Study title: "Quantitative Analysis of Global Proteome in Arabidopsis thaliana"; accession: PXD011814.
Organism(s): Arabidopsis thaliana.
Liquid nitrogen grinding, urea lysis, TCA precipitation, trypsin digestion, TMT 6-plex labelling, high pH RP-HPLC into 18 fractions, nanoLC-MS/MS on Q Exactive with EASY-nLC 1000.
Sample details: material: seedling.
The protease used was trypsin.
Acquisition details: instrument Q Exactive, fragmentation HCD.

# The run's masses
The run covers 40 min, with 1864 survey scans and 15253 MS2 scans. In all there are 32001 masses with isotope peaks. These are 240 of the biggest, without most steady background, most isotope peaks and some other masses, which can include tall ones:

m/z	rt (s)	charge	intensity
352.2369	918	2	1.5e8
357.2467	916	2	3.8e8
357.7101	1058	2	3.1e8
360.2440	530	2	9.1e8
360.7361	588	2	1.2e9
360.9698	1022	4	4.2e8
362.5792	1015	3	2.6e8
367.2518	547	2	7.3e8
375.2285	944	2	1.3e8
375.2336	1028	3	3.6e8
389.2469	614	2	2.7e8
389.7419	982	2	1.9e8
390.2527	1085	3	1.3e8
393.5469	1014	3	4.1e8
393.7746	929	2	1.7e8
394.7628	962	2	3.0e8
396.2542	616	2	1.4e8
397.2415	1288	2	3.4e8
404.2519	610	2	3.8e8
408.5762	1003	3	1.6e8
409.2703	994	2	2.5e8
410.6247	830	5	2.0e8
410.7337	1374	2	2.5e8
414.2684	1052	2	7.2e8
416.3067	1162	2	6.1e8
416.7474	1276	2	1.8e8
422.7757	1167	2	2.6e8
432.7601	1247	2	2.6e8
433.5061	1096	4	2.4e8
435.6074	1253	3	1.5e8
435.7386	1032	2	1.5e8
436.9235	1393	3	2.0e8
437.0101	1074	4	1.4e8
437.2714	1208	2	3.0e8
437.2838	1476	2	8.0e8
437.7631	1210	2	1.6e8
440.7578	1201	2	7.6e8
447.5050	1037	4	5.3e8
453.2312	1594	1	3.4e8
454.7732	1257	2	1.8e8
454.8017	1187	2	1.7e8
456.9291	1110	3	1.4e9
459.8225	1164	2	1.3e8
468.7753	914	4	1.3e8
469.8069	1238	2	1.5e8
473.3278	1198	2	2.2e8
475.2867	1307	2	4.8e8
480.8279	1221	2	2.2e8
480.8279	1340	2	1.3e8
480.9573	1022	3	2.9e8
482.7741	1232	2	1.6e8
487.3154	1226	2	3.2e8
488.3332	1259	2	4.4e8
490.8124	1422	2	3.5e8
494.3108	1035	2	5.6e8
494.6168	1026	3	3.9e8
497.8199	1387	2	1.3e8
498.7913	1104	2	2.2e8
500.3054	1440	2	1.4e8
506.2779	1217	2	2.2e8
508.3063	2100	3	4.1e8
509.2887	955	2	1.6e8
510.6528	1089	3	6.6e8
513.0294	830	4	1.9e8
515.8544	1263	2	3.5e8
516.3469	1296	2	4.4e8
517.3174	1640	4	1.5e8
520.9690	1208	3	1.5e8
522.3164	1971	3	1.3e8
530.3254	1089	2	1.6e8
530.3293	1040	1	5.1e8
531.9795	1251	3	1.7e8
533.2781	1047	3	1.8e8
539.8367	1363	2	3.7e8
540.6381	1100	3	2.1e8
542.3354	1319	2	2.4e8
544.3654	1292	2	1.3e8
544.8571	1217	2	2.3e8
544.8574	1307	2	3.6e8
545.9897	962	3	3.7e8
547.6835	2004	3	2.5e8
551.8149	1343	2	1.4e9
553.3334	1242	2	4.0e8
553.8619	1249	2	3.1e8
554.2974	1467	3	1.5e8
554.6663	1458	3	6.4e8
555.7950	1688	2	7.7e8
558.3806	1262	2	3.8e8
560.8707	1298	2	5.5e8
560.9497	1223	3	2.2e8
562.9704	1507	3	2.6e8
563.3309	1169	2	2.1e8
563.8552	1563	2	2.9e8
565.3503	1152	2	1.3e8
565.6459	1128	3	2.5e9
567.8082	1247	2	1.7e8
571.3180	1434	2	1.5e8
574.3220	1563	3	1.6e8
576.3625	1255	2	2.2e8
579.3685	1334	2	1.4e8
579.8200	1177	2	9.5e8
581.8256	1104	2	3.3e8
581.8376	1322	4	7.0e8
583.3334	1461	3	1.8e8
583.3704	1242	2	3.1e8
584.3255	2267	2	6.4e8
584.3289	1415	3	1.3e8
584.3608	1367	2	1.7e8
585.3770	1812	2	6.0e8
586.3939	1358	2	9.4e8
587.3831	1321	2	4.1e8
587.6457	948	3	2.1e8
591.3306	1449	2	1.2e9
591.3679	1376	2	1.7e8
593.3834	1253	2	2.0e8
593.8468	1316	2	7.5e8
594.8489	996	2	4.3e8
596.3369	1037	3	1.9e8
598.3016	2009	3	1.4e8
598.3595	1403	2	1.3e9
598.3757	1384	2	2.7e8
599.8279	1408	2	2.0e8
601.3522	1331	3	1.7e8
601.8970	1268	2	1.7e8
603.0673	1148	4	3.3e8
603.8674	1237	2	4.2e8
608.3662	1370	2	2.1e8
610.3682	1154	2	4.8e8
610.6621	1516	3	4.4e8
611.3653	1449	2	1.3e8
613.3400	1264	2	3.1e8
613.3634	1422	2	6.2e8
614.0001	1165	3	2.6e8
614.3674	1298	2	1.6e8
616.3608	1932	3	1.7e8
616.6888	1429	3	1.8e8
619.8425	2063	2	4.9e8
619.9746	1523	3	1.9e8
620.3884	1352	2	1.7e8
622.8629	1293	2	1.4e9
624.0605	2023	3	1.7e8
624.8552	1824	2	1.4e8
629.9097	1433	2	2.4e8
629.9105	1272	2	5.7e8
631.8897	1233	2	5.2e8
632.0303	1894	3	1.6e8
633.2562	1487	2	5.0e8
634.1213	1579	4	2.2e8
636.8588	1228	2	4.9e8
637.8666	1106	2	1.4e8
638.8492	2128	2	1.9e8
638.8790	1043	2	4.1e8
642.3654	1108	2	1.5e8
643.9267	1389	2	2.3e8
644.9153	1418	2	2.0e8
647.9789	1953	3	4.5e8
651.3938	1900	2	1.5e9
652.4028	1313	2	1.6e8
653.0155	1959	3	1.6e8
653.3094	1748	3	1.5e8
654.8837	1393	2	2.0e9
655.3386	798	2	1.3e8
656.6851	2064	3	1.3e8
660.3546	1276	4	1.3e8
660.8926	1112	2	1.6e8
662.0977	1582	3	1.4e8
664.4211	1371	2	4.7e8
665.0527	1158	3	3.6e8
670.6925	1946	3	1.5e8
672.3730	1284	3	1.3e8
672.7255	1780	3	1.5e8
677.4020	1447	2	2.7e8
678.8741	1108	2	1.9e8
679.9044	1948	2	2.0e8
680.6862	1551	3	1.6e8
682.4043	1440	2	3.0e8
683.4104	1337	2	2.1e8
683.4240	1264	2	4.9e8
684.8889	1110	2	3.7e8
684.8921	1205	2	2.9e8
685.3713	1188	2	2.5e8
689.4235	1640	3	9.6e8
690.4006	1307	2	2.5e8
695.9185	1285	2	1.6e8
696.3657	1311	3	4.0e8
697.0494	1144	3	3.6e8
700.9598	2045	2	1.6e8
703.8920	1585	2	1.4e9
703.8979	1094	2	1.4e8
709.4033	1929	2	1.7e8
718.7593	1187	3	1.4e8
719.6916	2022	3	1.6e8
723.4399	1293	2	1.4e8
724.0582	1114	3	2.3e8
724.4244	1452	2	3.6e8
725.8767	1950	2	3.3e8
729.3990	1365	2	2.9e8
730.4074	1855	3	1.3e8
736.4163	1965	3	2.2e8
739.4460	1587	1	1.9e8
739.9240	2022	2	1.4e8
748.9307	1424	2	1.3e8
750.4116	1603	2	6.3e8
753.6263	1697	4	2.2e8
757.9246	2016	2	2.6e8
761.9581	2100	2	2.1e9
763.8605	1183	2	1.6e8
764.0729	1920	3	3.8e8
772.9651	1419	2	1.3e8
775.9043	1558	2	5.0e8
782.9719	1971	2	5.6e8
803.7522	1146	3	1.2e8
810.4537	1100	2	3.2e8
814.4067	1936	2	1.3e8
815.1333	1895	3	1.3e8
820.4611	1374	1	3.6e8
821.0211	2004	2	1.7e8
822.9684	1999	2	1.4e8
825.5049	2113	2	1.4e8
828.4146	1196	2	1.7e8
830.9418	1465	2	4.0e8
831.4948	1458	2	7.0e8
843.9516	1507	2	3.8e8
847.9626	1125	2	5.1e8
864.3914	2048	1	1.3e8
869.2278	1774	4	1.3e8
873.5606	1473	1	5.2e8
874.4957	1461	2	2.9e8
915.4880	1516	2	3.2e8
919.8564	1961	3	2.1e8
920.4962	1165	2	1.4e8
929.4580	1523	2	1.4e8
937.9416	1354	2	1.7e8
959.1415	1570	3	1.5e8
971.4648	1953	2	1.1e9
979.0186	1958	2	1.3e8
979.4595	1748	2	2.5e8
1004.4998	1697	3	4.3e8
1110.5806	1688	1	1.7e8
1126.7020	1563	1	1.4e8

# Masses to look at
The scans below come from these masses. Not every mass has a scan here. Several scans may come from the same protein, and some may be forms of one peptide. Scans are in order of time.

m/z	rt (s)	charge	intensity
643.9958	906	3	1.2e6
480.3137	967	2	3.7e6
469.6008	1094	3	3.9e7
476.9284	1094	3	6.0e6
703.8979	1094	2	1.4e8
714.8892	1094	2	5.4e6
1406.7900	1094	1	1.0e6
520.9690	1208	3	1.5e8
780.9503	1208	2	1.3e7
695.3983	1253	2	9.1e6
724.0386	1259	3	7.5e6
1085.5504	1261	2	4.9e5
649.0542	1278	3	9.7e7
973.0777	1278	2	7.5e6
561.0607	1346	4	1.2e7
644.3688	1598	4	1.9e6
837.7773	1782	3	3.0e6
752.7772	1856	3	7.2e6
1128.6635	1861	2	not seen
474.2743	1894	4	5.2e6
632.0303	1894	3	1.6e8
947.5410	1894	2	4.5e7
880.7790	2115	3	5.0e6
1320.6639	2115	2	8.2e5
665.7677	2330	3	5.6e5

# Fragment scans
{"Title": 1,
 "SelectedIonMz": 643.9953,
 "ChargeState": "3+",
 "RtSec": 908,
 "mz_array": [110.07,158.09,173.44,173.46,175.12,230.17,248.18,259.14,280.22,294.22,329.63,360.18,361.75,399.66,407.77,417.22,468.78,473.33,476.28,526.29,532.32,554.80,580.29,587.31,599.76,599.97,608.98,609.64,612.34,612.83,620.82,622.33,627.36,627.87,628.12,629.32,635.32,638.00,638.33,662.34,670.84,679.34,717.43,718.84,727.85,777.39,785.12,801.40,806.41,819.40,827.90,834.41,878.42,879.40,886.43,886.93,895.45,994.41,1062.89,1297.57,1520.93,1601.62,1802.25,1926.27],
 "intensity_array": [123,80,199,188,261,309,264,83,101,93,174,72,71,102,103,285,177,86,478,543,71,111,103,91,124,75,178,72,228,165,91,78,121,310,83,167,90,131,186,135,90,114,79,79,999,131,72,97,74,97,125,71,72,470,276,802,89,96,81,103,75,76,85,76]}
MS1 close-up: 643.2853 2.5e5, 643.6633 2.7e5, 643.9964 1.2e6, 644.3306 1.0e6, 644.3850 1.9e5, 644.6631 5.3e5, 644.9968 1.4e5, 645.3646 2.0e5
Candidate sequences:
- (tmt)-K(tmt)YGEDGC(cam)ADVTTR 99%
Matched peaks: b9²⁺ (727.85), b5²⁺ (526.29), y4 (476.28), y8 (879.40), tag ion (230.17), y1 (175.12), prec-NH3³⁺ (638.33), b4²⁺ (468.78), y6 (662.34), b10²⁺ (777.39), prec-H2O³⁺ (638.00), b11²⁺ (827.90), b6²⁺ (554.80), b11-NH3²⁺ (819.40), y9 (994.41), b1²⁺ (294.22), y2-NH3 (259.14), y1-NH3 (158.09), b9-H2O²⁺ (718.84), b12²⁺ (878.42), y3-NH3 (360.18)

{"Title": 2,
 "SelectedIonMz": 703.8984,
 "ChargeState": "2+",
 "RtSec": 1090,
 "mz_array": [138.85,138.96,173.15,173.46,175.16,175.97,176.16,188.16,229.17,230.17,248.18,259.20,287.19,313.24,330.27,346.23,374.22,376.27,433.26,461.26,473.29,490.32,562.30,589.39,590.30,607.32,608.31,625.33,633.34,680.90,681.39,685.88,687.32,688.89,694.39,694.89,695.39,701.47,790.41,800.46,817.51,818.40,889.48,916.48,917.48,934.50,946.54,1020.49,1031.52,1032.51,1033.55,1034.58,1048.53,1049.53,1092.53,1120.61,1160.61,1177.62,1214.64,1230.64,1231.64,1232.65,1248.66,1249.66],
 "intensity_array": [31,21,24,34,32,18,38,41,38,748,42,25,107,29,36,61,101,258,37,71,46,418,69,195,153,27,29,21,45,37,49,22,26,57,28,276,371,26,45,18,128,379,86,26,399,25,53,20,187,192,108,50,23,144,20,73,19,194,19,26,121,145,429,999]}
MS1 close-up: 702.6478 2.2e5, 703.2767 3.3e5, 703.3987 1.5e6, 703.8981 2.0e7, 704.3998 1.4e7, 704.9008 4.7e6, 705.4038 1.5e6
Candidate sequences:
- (tmt)-GSSEDLVNK(tmt) 99%
Matched peaks: tag ion (230.17), y2 (490.32), b7 (917.48), b6 (818.40), prec-NH3²⁺ (695.39), prec-H2O²⁺ (694.89), y1 (376.27), y3 (589.39), b8 iso1 (1032.51), b8 (1031.52), b4 (590.30), b1 (287.19), b2 (374.22), a7 (889.48), y8 (1120.61), b3 (461.26), a4 (562.30), a2 (346.23), y6 (946.54), y2-NH3 (473.29), a6 (790.41), a3 (433.26), b5-H2O (687.32), a1 (259.20), y5-NH3 (800.46)

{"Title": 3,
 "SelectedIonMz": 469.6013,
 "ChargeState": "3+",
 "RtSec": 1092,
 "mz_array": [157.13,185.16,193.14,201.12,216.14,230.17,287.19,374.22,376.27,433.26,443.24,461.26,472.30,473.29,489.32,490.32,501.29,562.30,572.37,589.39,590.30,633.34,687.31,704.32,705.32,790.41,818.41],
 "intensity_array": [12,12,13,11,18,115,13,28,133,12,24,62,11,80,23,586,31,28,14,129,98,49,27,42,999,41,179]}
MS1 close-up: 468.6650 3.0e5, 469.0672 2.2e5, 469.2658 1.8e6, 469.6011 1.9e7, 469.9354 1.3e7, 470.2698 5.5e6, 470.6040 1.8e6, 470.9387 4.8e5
Same neutral mass as scan 2, in a different charge state and at about the same time. Recurring here: scan 2's b1, b2, b3, b4, b6, y1, y2 and y3.
Candidate sequences:
- (tmt)-GSSEDLVNK(tmt) 99%
Matched peaks: b5 (705.32), y2 (490.32), b6 (818.41), y1 (376.27), y3 (589.39), tag ion (230.17), b4 (590.30), y2-NH3 (473.29), b3 (461.26), a6 (790.41), b2 (374.22), a4 (562.30), b5-H2O (687.31), b3-H2O (443.24), b1 (287.19), a3 (433.26)

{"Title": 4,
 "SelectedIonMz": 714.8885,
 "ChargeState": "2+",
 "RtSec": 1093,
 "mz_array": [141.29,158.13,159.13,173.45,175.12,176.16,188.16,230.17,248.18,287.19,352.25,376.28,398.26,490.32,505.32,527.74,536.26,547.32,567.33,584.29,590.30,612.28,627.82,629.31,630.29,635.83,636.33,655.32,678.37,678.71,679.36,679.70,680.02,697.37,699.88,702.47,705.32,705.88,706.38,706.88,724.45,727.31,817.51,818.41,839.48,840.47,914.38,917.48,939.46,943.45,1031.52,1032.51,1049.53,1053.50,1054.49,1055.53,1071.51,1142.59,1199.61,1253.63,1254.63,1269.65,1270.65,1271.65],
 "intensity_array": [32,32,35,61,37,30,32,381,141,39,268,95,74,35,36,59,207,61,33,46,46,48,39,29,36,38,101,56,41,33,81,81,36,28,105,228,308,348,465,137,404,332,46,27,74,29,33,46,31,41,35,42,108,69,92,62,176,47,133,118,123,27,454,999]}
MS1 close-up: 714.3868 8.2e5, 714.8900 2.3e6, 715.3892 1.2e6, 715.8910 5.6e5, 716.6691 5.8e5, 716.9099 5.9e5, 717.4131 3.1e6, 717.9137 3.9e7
Relative to scan 2, the neutral mass is about 21.98 Da heavier. The peaks in common include that scan's b1, b4, y1 and y2. Moved by the same mass: that scan's b7 to 939.46, b8 to 1053.50, y8 to 1142.59.
Candidate sequences:
- (tmt)-GSSEDLVNK(tmt) plus a sodium ion in place of a proton (+21.982 Da), site not determined 90%
Matched peaks: prec-NH3²⁺ (706.38), tag ion (230.17), prec-H2O²⁺ (705.88), b5 (727.31), y4 (702.47), y1 (376.28), y5 (839.48), b8 (1053.50), y8 (1142.59), b4 (590.30), b1 (287.19), y2 (490.32), b7 (939.46)

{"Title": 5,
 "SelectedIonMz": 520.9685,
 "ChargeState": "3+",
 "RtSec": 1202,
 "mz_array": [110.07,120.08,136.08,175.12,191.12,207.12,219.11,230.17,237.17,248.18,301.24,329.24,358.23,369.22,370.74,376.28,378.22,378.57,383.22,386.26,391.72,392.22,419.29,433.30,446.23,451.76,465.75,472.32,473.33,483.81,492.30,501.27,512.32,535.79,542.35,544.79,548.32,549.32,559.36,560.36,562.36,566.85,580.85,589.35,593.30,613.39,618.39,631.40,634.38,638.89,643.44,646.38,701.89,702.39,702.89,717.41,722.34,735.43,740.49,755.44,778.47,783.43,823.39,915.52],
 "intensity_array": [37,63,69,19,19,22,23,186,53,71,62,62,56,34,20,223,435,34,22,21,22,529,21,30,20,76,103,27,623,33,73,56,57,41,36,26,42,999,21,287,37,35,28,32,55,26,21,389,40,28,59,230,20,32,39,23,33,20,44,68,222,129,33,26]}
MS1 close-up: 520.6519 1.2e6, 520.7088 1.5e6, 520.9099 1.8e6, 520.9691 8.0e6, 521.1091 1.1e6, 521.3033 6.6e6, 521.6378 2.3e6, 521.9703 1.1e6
Candidate sequences:
- (tmt)-VYGPHFASPK(tmt) 99%
Matched peaks: b3 (549.32), y2 (473.33), b5²⁺ (392.22), y4 (631.40), y3 (560.36), b4 (646.38), y1 (376.28), y5 (778.47), tag ion (230.17), b5 (783.43), b6²⁺ (465.75), b2 (492.30), immonium Y (136.08), a5 (755.44), immonium F (120.08), a1 (301.24), b1 (329.24), b7²⁺ (501.27), y2²⁺ (237.17), b8-H2O²⁺ (535.79), immonium H (110.07), y3-H2O (542.35), b8²⁺ (544.79), y6 (915.52), y4-H2O (613.39), internal-FA (219.11), b5-H2O²⁺ (383.22), internal-FA-CO (191.12)

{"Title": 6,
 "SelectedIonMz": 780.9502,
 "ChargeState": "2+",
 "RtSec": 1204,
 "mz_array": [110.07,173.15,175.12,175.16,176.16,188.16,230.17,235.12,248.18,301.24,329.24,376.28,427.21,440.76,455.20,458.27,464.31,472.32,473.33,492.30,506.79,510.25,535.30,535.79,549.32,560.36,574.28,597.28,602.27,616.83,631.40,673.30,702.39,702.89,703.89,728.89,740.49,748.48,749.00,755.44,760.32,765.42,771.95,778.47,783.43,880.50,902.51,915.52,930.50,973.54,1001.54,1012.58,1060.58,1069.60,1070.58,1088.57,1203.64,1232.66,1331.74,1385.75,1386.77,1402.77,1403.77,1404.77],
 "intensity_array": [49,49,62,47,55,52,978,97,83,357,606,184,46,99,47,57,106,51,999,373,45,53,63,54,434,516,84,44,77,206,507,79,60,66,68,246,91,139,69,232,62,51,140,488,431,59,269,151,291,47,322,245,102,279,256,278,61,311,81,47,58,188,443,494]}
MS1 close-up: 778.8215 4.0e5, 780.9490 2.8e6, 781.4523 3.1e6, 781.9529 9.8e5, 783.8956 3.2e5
Same neutral mass as scan 5, in a different charge state and at about the same time. Recurring here: scan 5's b3, b5, y1, y2, y3, y4, y5 and y6.
Candidate sequences:
- (tmt)-VYGPHFASPK(tmt) 99%
Matched peaks: y2 (473.33), tag ion (230.17), b1 (329.24), y3 (560.36), y4 (631.40), y5 (778.47), b3 (549.32), b5 (783.43), b2 (492.30), a1 (301.24), b7 (1001.54), y9 (1232.66), b6 (930.50), y8 (1069.60), b8 (1088.57), a6 (902.51), y7 (1012.58), a5 (755.44), y9²⁺ (616.83), y1 (376.28), y6 (915.52), prec-H2O²⁺ (771.95), a2 (464.31), a8 (1060.58), internal-PH (235.12), y8²⁺ (535.30), y6²⁺ (458.27), b5-H2O (765.42), immonium H (110.07), internal-YGPH (455.20), a7 (973.54), y7²⁺ (506.79)

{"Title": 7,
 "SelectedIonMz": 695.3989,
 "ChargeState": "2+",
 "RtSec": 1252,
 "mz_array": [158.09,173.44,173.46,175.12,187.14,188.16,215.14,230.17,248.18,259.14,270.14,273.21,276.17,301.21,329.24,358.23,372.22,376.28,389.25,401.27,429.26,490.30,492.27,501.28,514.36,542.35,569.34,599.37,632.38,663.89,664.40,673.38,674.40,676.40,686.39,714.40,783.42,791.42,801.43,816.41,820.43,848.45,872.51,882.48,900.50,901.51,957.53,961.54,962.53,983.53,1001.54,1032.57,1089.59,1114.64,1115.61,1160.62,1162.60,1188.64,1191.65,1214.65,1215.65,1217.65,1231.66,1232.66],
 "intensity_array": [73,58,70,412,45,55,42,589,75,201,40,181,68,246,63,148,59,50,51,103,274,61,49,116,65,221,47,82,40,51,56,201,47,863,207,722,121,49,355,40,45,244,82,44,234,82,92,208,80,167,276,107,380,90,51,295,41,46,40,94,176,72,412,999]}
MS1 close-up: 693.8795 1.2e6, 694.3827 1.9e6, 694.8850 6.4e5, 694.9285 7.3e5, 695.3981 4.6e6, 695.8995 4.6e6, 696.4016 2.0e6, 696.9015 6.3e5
Candidate sequences:
- (tmt)-AGALGDSVTITR 99%
Matched peaks: y6 (676.40), b6 (714.40), tag ion (230.17), y1 (175.12), y11 (1089.59), b7 (801.43), b9 (1001.54), b3 (429.26), b1 (301.21), y8 (848.45), b8 (900.50), b4 (542.35), y9 (961.54), prec-H2O²⁺ (686.39), y2-NH3 (259.14), a1 (273.21), b9-H2O (983.53), b2 (358.23), b7-H2O (783.42), y10 (1032.57), a3 (401.27), b10 (1114.64), b5 (599.37), y1-NH3 (158.09), y2 (276.17), a4 (514.36), y4 (490.30), y3-NH3 (372.22), y3 (389.25), y7 (791.42), internal-TI-CO (187.14), b8-H2O (882.48), internal-TI (215.14)

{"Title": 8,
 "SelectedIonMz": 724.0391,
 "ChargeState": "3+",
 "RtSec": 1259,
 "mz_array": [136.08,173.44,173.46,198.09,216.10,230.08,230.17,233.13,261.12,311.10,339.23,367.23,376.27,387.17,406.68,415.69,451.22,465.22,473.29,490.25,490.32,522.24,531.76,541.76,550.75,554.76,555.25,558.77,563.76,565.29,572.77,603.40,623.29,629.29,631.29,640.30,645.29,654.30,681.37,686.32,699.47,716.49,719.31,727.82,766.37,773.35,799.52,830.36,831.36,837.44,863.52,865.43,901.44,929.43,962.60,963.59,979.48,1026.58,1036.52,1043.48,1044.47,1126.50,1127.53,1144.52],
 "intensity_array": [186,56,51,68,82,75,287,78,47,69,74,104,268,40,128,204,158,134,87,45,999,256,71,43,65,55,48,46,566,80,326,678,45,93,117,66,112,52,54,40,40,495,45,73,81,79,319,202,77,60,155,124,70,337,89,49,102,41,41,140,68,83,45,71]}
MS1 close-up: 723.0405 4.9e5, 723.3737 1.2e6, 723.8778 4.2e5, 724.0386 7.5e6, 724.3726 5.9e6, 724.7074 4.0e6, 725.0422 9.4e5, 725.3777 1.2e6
Candidate sequences:
- (tmt)-HM(ox)DGSGVNTYM(ox)LINK(tmt) 99%
Matched peaks: y2 (490.32), y3 (603.40), b9-H2O²⁺ (563.76), y4 (716.49), b7 (929.43), b9²⁺ (572.77), y5-CH4SO (799.52), tag ion (230.17), y1 (376.27), b8²⁺ (522.24), b6²⁺ (415.69), b6 (830.36), immonium Y (136.08), y5 (863.52), b8 (1043.48), b7²⁺ (465.22), b6-H2O²⁺ (406.68), b7-CH4SO (865.43), b10-H2O²⁺ (645.29), b1 (367.23), b8-CH4SO (979.48), b3 (629.29), y2-NH3 (473.29), b9-H2O (1126.50), internal-NT (216.10), b6-CH4SO (766.37), b5 (773.35), internal-M(ox)L-CO (233.13), a1 (339.23), b11²⁺ (727.82), b9 (1144.52), a7 (901.44), internal-YM(ox) (311.10), internal-NT-H2O (198.09), b10²⁺ (654.30), internal-M(ox)L (261.12), b11-NH3²⁺ (719.31), y6 (1026.58), y4-NH3 (699.47), b5²⁺ (387.17)

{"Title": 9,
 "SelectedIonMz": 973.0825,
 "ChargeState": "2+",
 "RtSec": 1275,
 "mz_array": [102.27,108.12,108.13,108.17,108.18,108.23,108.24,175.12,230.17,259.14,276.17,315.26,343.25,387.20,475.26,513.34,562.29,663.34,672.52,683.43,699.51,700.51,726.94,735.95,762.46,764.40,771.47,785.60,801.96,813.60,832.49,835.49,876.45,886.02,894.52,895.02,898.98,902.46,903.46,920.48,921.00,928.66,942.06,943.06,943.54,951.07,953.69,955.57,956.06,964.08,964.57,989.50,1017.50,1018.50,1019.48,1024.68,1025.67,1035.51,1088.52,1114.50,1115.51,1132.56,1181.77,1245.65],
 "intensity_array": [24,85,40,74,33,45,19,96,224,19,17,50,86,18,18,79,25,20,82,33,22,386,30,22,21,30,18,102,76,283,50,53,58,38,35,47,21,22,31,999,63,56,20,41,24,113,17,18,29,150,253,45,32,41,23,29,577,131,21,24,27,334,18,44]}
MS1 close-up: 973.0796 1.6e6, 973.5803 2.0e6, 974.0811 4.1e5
Candidate sequences:
- (tmt)-LK(tmt)LPN(deam)GVTTSAQTR 90%
Matched peaks: y9 (920.48), b5 (1025.67), b2 (700.51), y11 (1132.56), b3 (813.60), prec-NH3²⁺ (964.57), tag ion (230.17), prec-H2O²⁺ (964.08), y10 (1035.51), a3 (785.60), y1 (175.12), b1 (343.25), a2 (672.52), y13²⁺ (801.96), b12²⁺ (835.49), a1 (315.26), y12 (1245.65), b13²⁺ (886.02), b9-H2O²⁺ (683.43), y10-H2O (1017.50), y9-NH3 (903.46), b10-H2O²⁺ (726.94), y7 (764.40), y5 (562.29), y9-H2O (902.46), b10²⁺ (735.95), b11-H2O²⁺ (762.46), y6 (663.34), y2-NH3 (259.14), y3-NH3 (387.20), b11²⁺ (771.47), y4 (475.26), b7 (1181.77), y2 (276.17)

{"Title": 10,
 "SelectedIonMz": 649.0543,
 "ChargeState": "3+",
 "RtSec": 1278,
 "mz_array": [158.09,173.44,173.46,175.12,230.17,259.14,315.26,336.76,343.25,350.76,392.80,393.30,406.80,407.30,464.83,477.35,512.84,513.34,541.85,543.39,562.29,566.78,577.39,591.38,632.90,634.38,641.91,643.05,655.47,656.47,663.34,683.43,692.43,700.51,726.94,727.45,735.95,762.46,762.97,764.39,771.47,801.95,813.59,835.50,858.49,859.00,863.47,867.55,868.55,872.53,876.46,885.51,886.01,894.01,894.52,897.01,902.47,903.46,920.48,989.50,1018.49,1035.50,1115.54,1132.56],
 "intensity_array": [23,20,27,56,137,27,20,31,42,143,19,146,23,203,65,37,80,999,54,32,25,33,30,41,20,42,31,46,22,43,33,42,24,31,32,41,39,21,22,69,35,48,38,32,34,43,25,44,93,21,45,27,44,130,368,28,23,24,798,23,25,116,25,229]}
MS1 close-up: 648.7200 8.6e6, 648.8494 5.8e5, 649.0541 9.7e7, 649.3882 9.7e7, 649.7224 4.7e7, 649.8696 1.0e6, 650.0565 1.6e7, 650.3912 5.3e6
Same neutral mass as scan 9, at another charge and at about the same time. Shared peaks include that scan's y1, y5, y6, y7, y9, y10, y11 and y13²⁺.
Candidate sequences:
- (tmt)-LK(tmt)LPN(deam)GVTTSAQTR 99%
Matched peaks: b5²⁺ (513.34), y9 (920.48), y11 (1132.56), b3²⁺ (407.30), b2²⁺ (350.76), tag ion (230.17), y10 (1035.50), y7 (764.39), y1 (175.12), b6²⁺ (541.85), y13²⁺ (801.95), prec-H2O³⁺ (643.05), b1 (343.25), b9-H2O²⁺ (683.43), b7²⁺ (591.38), b10-H2O²⁺ iso1 (727.45), b10²⁺ (735.95), b3 (813.59), b11²⁺ (771.47), y11²⁺ (566.78), y6 (663.34), b10-H2O²⁺ (726.94), b12²⁺ (835.50), b2 (700.51), b8²⁺ (641.91), y2-NH3 (259.14), y5 (562.29), y11-NH3 (1115.54), y10-NH3 (1018.49), y8 (863.47), b9²⁺ (692.43), y1-NH3 (158.09), y9-H2O (902.47), b11-H2O²⁺ iso1 (762.97), b11-H2O²⁺ (762.46), b8-H2O²⁺ (632.90), a1 (315.26)

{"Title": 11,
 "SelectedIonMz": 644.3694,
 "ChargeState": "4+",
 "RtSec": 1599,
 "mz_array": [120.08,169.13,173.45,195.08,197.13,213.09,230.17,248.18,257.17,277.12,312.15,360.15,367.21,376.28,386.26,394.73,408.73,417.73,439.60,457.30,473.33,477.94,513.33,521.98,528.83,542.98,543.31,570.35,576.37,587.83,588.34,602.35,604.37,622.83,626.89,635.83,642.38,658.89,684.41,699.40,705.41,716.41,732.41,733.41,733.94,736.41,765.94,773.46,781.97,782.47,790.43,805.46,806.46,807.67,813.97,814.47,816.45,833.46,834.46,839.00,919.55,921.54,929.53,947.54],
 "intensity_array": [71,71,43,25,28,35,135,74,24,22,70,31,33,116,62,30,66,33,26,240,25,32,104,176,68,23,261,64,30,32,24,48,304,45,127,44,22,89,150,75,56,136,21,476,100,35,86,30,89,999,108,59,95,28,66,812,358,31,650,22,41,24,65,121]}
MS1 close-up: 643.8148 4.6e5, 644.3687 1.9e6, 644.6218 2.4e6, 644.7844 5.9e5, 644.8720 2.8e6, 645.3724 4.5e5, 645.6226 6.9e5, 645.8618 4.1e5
Candidate sequences:
- (tmt)-GVAFETIPVDLM(ox)K(tmt)GEHK(tmt) 99%
Matched peaks: y10-CH4SO²⁺ (782.47), y10²⁺ (814.47), b6 (834.46), b5 (733.41), b6-H2O (816.45), b4 (604.37), y10³⁺ (543.31), b3 (457.30), y8-CH4SO²⁺ (684.41), y8²⁺ (716.41), tag ion (230.17), y7-CH4SO²⁺ (626.89), b7 (947.54), y1 (376.28), y2 (513.33), y9-CH4SO²⁺ (733.94), a6 (806.46), y7²⁺ (658.89), y9²⁺ (765.94), y4 (699.40), immonium F (120.08), internal-PV-CO (169.13), internal-PVD (312.15), y5²⁺ (528.83), b7-H2O (929.53), y6-CH4SO²⁺ (570.35), b2 (386.26), y10-H2O²⁺ (805.46), a5 (705.41), y6²⁺ (602.35), a7 (919.55), y8³⁺ (477.94), a4 (576.37), internal-PV (197.13), y7³⁺ (439.60), y2²⁺ (257.17), y12²⁺ (921.54), internal-FE (277.12), y3 (642.38)

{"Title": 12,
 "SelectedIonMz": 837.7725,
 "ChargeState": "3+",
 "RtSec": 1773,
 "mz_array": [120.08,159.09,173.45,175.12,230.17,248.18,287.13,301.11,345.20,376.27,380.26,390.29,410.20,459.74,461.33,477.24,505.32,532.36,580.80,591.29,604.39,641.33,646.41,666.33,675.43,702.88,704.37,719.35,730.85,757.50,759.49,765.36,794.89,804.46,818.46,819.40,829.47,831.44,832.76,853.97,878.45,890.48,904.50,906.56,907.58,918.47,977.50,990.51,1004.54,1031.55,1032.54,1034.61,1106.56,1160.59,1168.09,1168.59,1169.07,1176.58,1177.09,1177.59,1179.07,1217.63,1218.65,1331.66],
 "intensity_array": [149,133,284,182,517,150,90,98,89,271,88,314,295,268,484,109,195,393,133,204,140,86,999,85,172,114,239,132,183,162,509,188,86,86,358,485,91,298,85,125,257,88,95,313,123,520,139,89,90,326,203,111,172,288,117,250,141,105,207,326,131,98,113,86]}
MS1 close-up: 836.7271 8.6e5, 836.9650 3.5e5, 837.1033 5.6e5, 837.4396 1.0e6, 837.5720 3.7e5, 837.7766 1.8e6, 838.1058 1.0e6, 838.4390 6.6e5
Candidate sequences:
- (tmt)-DGESFIVEWNESEGAVK(tmt)R isolated at M+1 99%
Matched peaks: tag ion (230.17), y5 (759.49), prec-H2O³⁺ (831.44), b6 (878.45), b17²⁺ (1168.59), b5 (765.36), y1 (175.12), b8 (1106.56), immonium F (120.08), b7 (977.50), immonium W (159.09), y10²⁺ (702.88), y9 (1218.65), y15²⁺ (990.51), b1 (345.20), y5²⁺ (380.26)

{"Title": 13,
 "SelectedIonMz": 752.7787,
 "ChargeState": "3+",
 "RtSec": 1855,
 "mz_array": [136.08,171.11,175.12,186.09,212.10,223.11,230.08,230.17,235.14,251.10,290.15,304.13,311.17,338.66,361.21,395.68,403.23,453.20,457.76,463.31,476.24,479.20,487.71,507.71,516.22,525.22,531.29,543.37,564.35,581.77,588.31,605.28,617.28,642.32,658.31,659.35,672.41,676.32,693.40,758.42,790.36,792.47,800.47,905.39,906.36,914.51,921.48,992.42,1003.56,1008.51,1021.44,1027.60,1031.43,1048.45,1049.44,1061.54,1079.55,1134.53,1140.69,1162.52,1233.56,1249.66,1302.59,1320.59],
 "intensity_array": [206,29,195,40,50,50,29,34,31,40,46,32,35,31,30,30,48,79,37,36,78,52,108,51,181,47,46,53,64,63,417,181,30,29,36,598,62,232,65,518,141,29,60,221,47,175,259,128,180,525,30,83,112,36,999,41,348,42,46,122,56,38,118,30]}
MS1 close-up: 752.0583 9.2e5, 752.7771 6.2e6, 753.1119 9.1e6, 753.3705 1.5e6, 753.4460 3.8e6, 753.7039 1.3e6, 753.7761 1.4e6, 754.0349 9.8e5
Candidate sequences:
- (tmt)-LTVEQNIIIPNVETSK(tmt) 90%
Matched peaks: y7 (1003.56), b6 (914.51), b7 (1027.60), y4 (693.40), y3 (564.35), b4 (672.41), b5 (800.47), b3 (543.37), b8 (1140.69), y2 (463.31), tag ion (230.17), y5 (792.47)

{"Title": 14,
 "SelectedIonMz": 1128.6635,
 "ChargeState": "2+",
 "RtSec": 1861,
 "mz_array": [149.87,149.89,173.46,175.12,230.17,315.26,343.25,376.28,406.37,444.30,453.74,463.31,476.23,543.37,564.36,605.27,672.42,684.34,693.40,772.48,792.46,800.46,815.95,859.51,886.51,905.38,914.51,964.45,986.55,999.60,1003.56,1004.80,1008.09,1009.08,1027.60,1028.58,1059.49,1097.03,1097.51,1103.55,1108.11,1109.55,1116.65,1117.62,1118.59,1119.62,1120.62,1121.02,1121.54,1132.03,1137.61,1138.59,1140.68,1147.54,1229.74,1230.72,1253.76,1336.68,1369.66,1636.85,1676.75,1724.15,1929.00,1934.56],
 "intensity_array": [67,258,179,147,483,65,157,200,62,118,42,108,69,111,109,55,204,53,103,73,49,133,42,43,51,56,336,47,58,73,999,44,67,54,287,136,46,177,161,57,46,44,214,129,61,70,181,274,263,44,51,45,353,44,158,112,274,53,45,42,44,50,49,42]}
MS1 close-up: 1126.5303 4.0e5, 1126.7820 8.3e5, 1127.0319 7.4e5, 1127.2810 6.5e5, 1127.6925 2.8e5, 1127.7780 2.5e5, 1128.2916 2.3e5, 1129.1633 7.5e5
Same neutral mass as scan 13, in a different charge state and at about the same time. Recurring here: that scan's b6, b7, b8, y2, y3, y4, y5 and y7.
Candidate sequences:
- (tmt)-LTVEQNIIIPNVETSK(tmt) 99%
Matched peaks: y7 (1003.56), tag ion (230.17), b8 (1140.68), b6 (914.51), b7 (1027.60), b9 (1253.76), y8 (1116.65), b4 (672.42), y1 (376.28), y9 (1229.74), b1 (343.25), b5 (800.46), b2 (444.30), b3 (543.37), y3 (564.36), y2 (463.31), y4 (693.40), a5 (772.48), a7 (999.60), a1 (315.26), y7-NH3 (986.55), y5 (792.46)

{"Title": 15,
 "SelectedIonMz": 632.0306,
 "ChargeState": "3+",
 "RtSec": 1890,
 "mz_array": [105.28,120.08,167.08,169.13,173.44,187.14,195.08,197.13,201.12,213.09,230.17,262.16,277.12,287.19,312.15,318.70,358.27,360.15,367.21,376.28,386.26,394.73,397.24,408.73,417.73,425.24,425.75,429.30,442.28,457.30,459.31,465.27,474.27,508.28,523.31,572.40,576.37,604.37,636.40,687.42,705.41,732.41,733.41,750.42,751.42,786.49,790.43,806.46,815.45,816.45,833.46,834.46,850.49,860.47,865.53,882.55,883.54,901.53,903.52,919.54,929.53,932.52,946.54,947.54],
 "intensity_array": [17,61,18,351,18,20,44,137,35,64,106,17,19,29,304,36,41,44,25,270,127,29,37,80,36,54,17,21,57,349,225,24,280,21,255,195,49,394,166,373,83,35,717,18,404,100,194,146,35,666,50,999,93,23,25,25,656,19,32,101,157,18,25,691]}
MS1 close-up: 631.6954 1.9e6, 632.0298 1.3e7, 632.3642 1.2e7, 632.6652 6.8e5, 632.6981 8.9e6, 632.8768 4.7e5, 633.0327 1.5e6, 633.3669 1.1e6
Compared with scan 11, the neutral mass is about 680.38 Da lighter. The peaks in common include that scan's b2, b3, b4, b5, b6, b7 and y1. Moved by the same mass, divided by the ion's charge: scan 11's y6²⁺ to 262.16 (y2²⁺ here), y7²⁺ to 318.70 (y3²⁺ here), y9²⁺ to 425.75 (y5²⁺ here), y10²⁺ to 474.27 (y6²⁺ here).
Candidate sequences:
- (tmt)-GVAFETIPVDLM(ox)K(tmt) 99%
Matched peaks: b6 (834.46), b5 (733.41), b7 (947.54), b6-H2O (816.45), y6-CH4SO (883.54), y4 (751.42), b4 (604.37), y4-CH4SO (687.42), internal-PV-CO (169.13), b3 (457.30), internal-PVD (312.15), y6²⁺ (474.27), y1 (376.28), y2 (523.31), y2-CH4SO (459.31), y3-CH4SO (572.40), y3 (636.40), b7-H2O (929.53), a6 (806.46), internal-PV (197.13), b2 (386.26), tag ion (230.17), a7 (919.54), y5-CH4SO (786.49), y5 (850.49), a5 (705.41), immonium F (120.08), y6-CH4SO²⁺ (442.28), internal-IPVD (425.24), y5-NH3 (833.46), a4 (576.37), a2 (358.27), y3²⁺ (318.70), b1 (287.19), y4-H2O²⁺ (367.21), y6-H2O²⁺ (465.27), a3 (429.30), internal-FE (277.12), y2²⁺ (262.16), y5²⁺ (425.75)

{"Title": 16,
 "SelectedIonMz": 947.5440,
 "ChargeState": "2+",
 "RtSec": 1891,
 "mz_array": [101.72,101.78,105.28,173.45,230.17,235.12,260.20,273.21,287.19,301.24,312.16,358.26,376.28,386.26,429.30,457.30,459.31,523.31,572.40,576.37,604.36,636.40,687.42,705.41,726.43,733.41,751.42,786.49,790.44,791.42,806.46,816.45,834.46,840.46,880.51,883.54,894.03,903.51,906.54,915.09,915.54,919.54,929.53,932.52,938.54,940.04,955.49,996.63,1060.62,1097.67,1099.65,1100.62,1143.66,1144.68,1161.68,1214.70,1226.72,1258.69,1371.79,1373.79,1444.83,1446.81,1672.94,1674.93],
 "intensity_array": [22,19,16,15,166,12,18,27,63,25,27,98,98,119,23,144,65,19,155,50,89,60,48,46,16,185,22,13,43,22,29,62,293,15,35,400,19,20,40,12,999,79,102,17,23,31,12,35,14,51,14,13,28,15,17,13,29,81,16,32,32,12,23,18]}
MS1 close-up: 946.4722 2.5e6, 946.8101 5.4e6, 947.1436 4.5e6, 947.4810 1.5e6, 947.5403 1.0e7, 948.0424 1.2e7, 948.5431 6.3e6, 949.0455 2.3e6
The same neutral mass as scan 15, at another charge and at about the same time. The peaks in common include scan 15's b3, b4, b5, b6, y1, y2, y3 and y4.
Candidate sequences:
- (tmt)-GVAFETIPVDLM(ox)K(tmt) 99%
Matched peaks: prec-CH4SO²⁺ (915.54), y6-CH4SO (883.54), b6 (834.46), b5 (733.41), tag ion (230.17), y3-CH4SO (572.40), b3 (457.30), b2 (386.26), b7-H2O (929.53), y1 (376.28), a2 (358.26), b4 (604.36), b10 (1258.69), y2-CH4SO (459.31), b1 (287.19), b6-H2O (816.45), y3 (636.40), y8-CH4SO (1097.67), a4 (576.37), y4-CH4SO (687.42), a5 (705.41), y7-CH4SO (996.63), y10-CH4SO (1373.79), y11-CH4SO (1444.83), y9-CH4SO (1226.72), a6 (806.46), b9 (1143.66), internal-PVD (312.16), prec-H2O²⁺ (938.54), a3 (429.30), y4 (751.42), y2 (523.31), y8 (1161.68), b11 (1371.79), y7 (1060.62), y5-CH4SO (786.49)

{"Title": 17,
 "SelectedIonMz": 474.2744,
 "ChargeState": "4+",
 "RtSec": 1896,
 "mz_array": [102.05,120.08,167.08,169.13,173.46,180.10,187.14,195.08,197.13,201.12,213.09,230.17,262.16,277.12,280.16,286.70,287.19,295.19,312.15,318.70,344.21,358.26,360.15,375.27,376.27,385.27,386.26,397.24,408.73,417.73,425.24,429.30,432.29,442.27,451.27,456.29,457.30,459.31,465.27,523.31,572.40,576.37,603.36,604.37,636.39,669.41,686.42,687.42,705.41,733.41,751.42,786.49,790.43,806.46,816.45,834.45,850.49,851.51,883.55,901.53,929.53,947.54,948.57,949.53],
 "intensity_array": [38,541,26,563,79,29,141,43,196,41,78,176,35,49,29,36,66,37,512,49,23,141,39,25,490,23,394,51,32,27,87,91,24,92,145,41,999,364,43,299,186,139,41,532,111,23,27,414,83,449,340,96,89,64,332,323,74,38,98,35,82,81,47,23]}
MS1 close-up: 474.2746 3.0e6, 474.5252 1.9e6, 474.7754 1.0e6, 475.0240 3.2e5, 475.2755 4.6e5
The same neutral mass as scan 15, in a different charge state and at about the same time. Shared peaks include scan 15's b7, y1, y2, y2²⁺, y3, y3²⁺, y4 and y5.
Candidate sequences:
- (tmt)-GVAFETIPVDLM(ox)K(tmt) 99%
Matched peaks: b3 (457.30), internal-PV-CO (169.13), immonium F (120.08), b4 (604.37), internal-PVD (312.15), y1 (376.27), b5 (733.41), y4-CH4SO (687.42), b2 (386.26), y2-CH4SO (459.31), y4 (751.42), b6-H2O (816.45), b6 (834.45), y2 (523.31), internal-PV (197.13), y3-CH4SO (572.40), tag ion (230.17), a2 (358.26), a4 (576.37), y3 (636.39), y6-CH4SO (883.55), y5-CH4SO (786.49), a3 (429.30), internal-IPVD (425.24), a5 (705.41), b7-H2O (929.53), b7 (947.54), y5 (850.49), b1 (287.19), a6 (806.46), internal-FE (277.12), y3²⁺ (318.70), y6-H2O²⁺ (465.27), immonium E (102.05), y3-CH4SO²⁺ (286.70), y2²⁺ (262.16)

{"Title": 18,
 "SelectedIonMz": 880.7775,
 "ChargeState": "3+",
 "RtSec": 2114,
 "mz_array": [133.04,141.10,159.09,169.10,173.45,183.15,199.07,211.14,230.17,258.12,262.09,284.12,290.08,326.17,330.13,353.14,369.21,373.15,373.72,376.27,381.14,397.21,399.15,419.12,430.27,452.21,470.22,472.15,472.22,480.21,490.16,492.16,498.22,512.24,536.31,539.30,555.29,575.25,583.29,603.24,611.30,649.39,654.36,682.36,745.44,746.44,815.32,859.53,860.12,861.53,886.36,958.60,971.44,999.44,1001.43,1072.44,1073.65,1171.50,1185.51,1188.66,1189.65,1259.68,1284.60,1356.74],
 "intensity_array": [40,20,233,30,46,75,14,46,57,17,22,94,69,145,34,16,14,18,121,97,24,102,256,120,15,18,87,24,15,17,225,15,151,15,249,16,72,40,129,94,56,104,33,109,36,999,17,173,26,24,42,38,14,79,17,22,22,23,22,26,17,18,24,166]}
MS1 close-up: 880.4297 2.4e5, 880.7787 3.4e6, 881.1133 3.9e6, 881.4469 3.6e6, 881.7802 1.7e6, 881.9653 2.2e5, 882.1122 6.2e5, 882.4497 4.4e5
Candidate sequences:
- C(cam)EEAIPLDAWVPADDVLPLC(cam)K(tmt) 99%
Matched peaks: y4 (746.44), internal-PADD (399.15), y2 (536.31), immonium W (159.09), b4 (490.16), y5 (859.53), y10 (1356.74), internal-PADDV (498.22), internal-PLD (326.17), y4²⁺ (373.72), b3 (419.12), internal-PLDAWV (682.36), y3 (649.39), internal-PLDA (397.21), y1 (376.27), b5 (603.24), internal-PAD (284.12), b9 (999.44), internal-IP-CO (183.15), b2 (290.08), tag ion (230.17), internal-PADDVL (611.30), internal-IP (211.14), a1 (133.04), a5 (575.25), y6 (958.60), internal-EEA (330.13), internal-PA (169.10), y8 (1188.66), b4-H2O (472.15), b11 (1284.60), a2 (262.09), b10 (1185.51), internal-PA-CO (141.10), internal-DAW (373.15), y9 (1259.68), internal-AW (258.12), internal-DAWV (472.22), y5²⁺ (430.27)

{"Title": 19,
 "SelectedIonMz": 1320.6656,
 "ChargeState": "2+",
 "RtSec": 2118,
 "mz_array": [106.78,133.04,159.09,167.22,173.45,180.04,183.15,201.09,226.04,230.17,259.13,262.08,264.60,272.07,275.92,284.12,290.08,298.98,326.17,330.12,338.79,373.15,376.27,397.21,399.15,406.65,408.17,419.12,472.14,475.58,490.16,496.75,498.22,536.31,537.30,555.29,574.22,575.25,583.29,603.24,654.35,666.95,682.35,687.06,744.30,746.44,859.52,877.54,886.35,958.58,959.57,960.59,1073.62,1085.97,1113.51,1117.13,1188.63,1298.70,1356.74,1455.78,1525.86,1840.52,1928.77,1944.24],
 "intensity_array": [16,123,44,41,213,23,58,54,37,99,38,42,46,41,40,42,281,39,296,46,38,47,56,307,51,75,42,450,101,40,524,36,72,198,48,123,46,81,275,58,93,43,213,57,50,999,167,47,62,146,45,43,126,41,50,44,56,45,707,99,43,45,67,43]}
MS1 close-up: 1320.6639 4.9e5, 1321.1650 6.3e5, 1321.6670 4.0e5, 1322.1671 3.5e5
Same neutral mass as scan 18, in a different charge state and at about the same time. Recurring here: that scan's b4, b5, y1, y2, y4, y5, y6 and y10.
Candidate sequences:
- C(cam)EEAIPLDAWVPADDVLPLC(cam)K(tmt) 99%
Matched peaks: y4 (746.44), y10 (1356.74), b4 (490.16), b3 (419.12), internal-PLDA (397.21), internal-PLD (326.17), b2 (290.08), internal-PLDAW (583.29), internal-PLDAWV (682.35), y2 (536.31), y5 (859.52), y6 (958.58), y7 (1073.62), a1 (133.04), b4-H2O (472.14), y11 (1455.78), tag ion (230.17), a5 (575.25), b5 (603.24), y1 (376.27), y8 (1188.63), internal-PADD (399.15), internal-DAW (373.15), immonium W (159.09), a2 (262.08), internal-PAD (284.12), b2-H2O (272.07)

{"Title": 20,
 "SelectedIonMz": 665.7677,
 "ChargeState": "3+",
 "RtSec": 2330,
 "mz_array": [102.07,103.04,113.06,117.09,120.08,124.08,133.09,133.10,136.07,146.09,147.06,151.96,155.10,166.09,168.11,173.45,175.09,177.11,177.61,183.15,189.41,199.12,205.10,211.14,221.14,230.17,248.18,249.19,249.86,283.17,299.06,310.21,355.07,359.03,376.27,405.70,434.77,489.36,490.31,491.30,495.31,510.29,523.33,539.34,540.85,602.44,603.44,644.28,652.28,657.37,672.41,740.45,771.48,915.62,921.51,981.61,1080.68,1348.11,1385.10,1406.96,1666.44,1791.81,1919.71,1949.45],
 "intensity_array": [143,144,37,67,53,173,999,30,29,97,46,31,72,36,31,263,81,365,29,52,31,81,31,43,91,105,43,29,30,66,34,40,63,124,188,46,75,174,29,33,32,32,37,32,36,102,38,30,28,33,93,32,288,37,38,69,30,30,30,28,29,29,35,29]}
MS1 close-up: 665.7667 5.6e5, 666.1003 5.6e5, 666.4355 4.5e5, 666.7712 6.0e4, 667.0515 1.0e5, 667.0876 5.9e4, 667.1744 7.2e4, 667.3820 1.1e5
Candidate sequences:
- (tmt)-VTELVPLVAEILIK(tmt) 99%
Matched peaks: b5 (771.48), y1 (376.27), y2 (489.36), tag ion (230.17), y3 (602.44), b4 (672.41), b7 (981.61), b8 (1080.68)

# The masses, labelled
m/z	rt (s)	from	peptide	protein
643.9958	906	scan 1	(tmt)-K(tmt)YGEDGC(cam)ADVTTR	NIR1
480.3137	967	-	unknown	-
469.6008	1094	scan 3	(tmt)-GSSEDLVNK(tmt)	NIR1
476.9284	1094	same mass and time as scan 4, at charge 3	(tmt)-GSSEDLVNK(tmt) with a sodium ion in place of a proton (+21.982 Da) (unlocalised)	NIR1
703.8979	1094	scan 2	(tmt)-GSSEDLVNK(tmt)	NIR1
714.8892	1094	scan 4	(tmt)-GSSEDLVNK(tmt) and a sodium ion in place of a proton (+21.982 Da), position not fixed by the fragments	NIR1
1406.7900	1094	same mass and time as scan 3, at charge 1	(tmt)-GSSEDLVNK(tmt)	NIR1
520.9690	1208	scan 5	(tmt)-VYGPHFASPK(tmt)	GSTF9
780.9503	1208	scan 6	(tmt)-VYGPHFASPK(tmt)	GSTF9
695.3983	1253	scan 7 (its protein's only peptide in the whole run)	(tmt)-AGALGDSVTITR	RPL22B (rests on one peptide)
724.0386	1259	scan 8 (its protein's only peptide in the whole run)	(tmt)-HM(ox)DGSGVNTYM(ox)LINK(tmt)	CAT2 (rests on one peptide)
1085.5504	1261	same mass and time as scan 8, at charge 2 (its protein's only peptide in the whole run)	(tmt)-HM(ox)DGSGVNTYM(ox)LINK(tmt)	CAT2 (rests on one peptide)
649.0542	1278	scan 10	(tmt)-LK(tmt)LPN(deam)GVTTSAQTR	NIR1
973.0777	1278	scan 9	(tmt)-LK(tmt)LPN(deam)GVTTSAQTR	NIR1
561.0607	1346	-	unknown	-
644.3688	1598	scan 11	(tmt)-GVAFETIPVDLM(ox)K(tmt)GEHK(tmt)	GSTF9
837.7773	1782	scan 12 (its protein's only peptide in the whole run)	(tmt)-DGESFIVEWNESEGAVK(tmt)R isolated at M+1	TPL (or a close relative) (rests on one peptide)
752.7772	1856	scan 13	(tmt)-LTVEQNIIIPNVETSK(tmt)	NIR1
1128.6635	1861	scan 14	(tmt)-LTVEQNIIIPNVETSK(tmt)	NIR1
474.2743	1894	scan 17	(tmt)-GVAFETIPVDLM(ox)K(tmt)	GSTF9
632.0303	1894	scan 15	(tmt)-GVAFETIPVDLM(ox)K(tmt)	GSTF9
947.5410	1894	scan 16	(tmt)-GVAFETIPVDLM(ox)K(tmt)	GSTF9
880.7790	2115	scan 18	C(cam)EEAIPLDAWVPADDVLPLC(cam)K(tmt)	NIR1
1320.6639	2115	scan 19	C(cam)EEAIPLDAWVPADDVLPLC(cam)K(tmt)	NIR1
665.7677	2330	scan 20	(tmt)-VTELVPLVAEILIK(tmt)	NIR1

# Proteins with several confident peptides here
- Scans 1, 2, 3, 4, 9, 10, 13, 14, 18, 19 and 20: 6 peptides of Ferredoxin--nitrite reductase, chloroplastic (NIR1, Q39161). These scans cover residues 133-146, 154-166, 293-313, 361-369, 421-436 and 559-572 of its 586 residues.
- Scans 5, 6, 11, 15, 16 and 17: 3 peptides of Glutathione S-transferase F9 (GSTF9, O80852). These scans cover residues 5-14 and 24-40 of its 215 residues.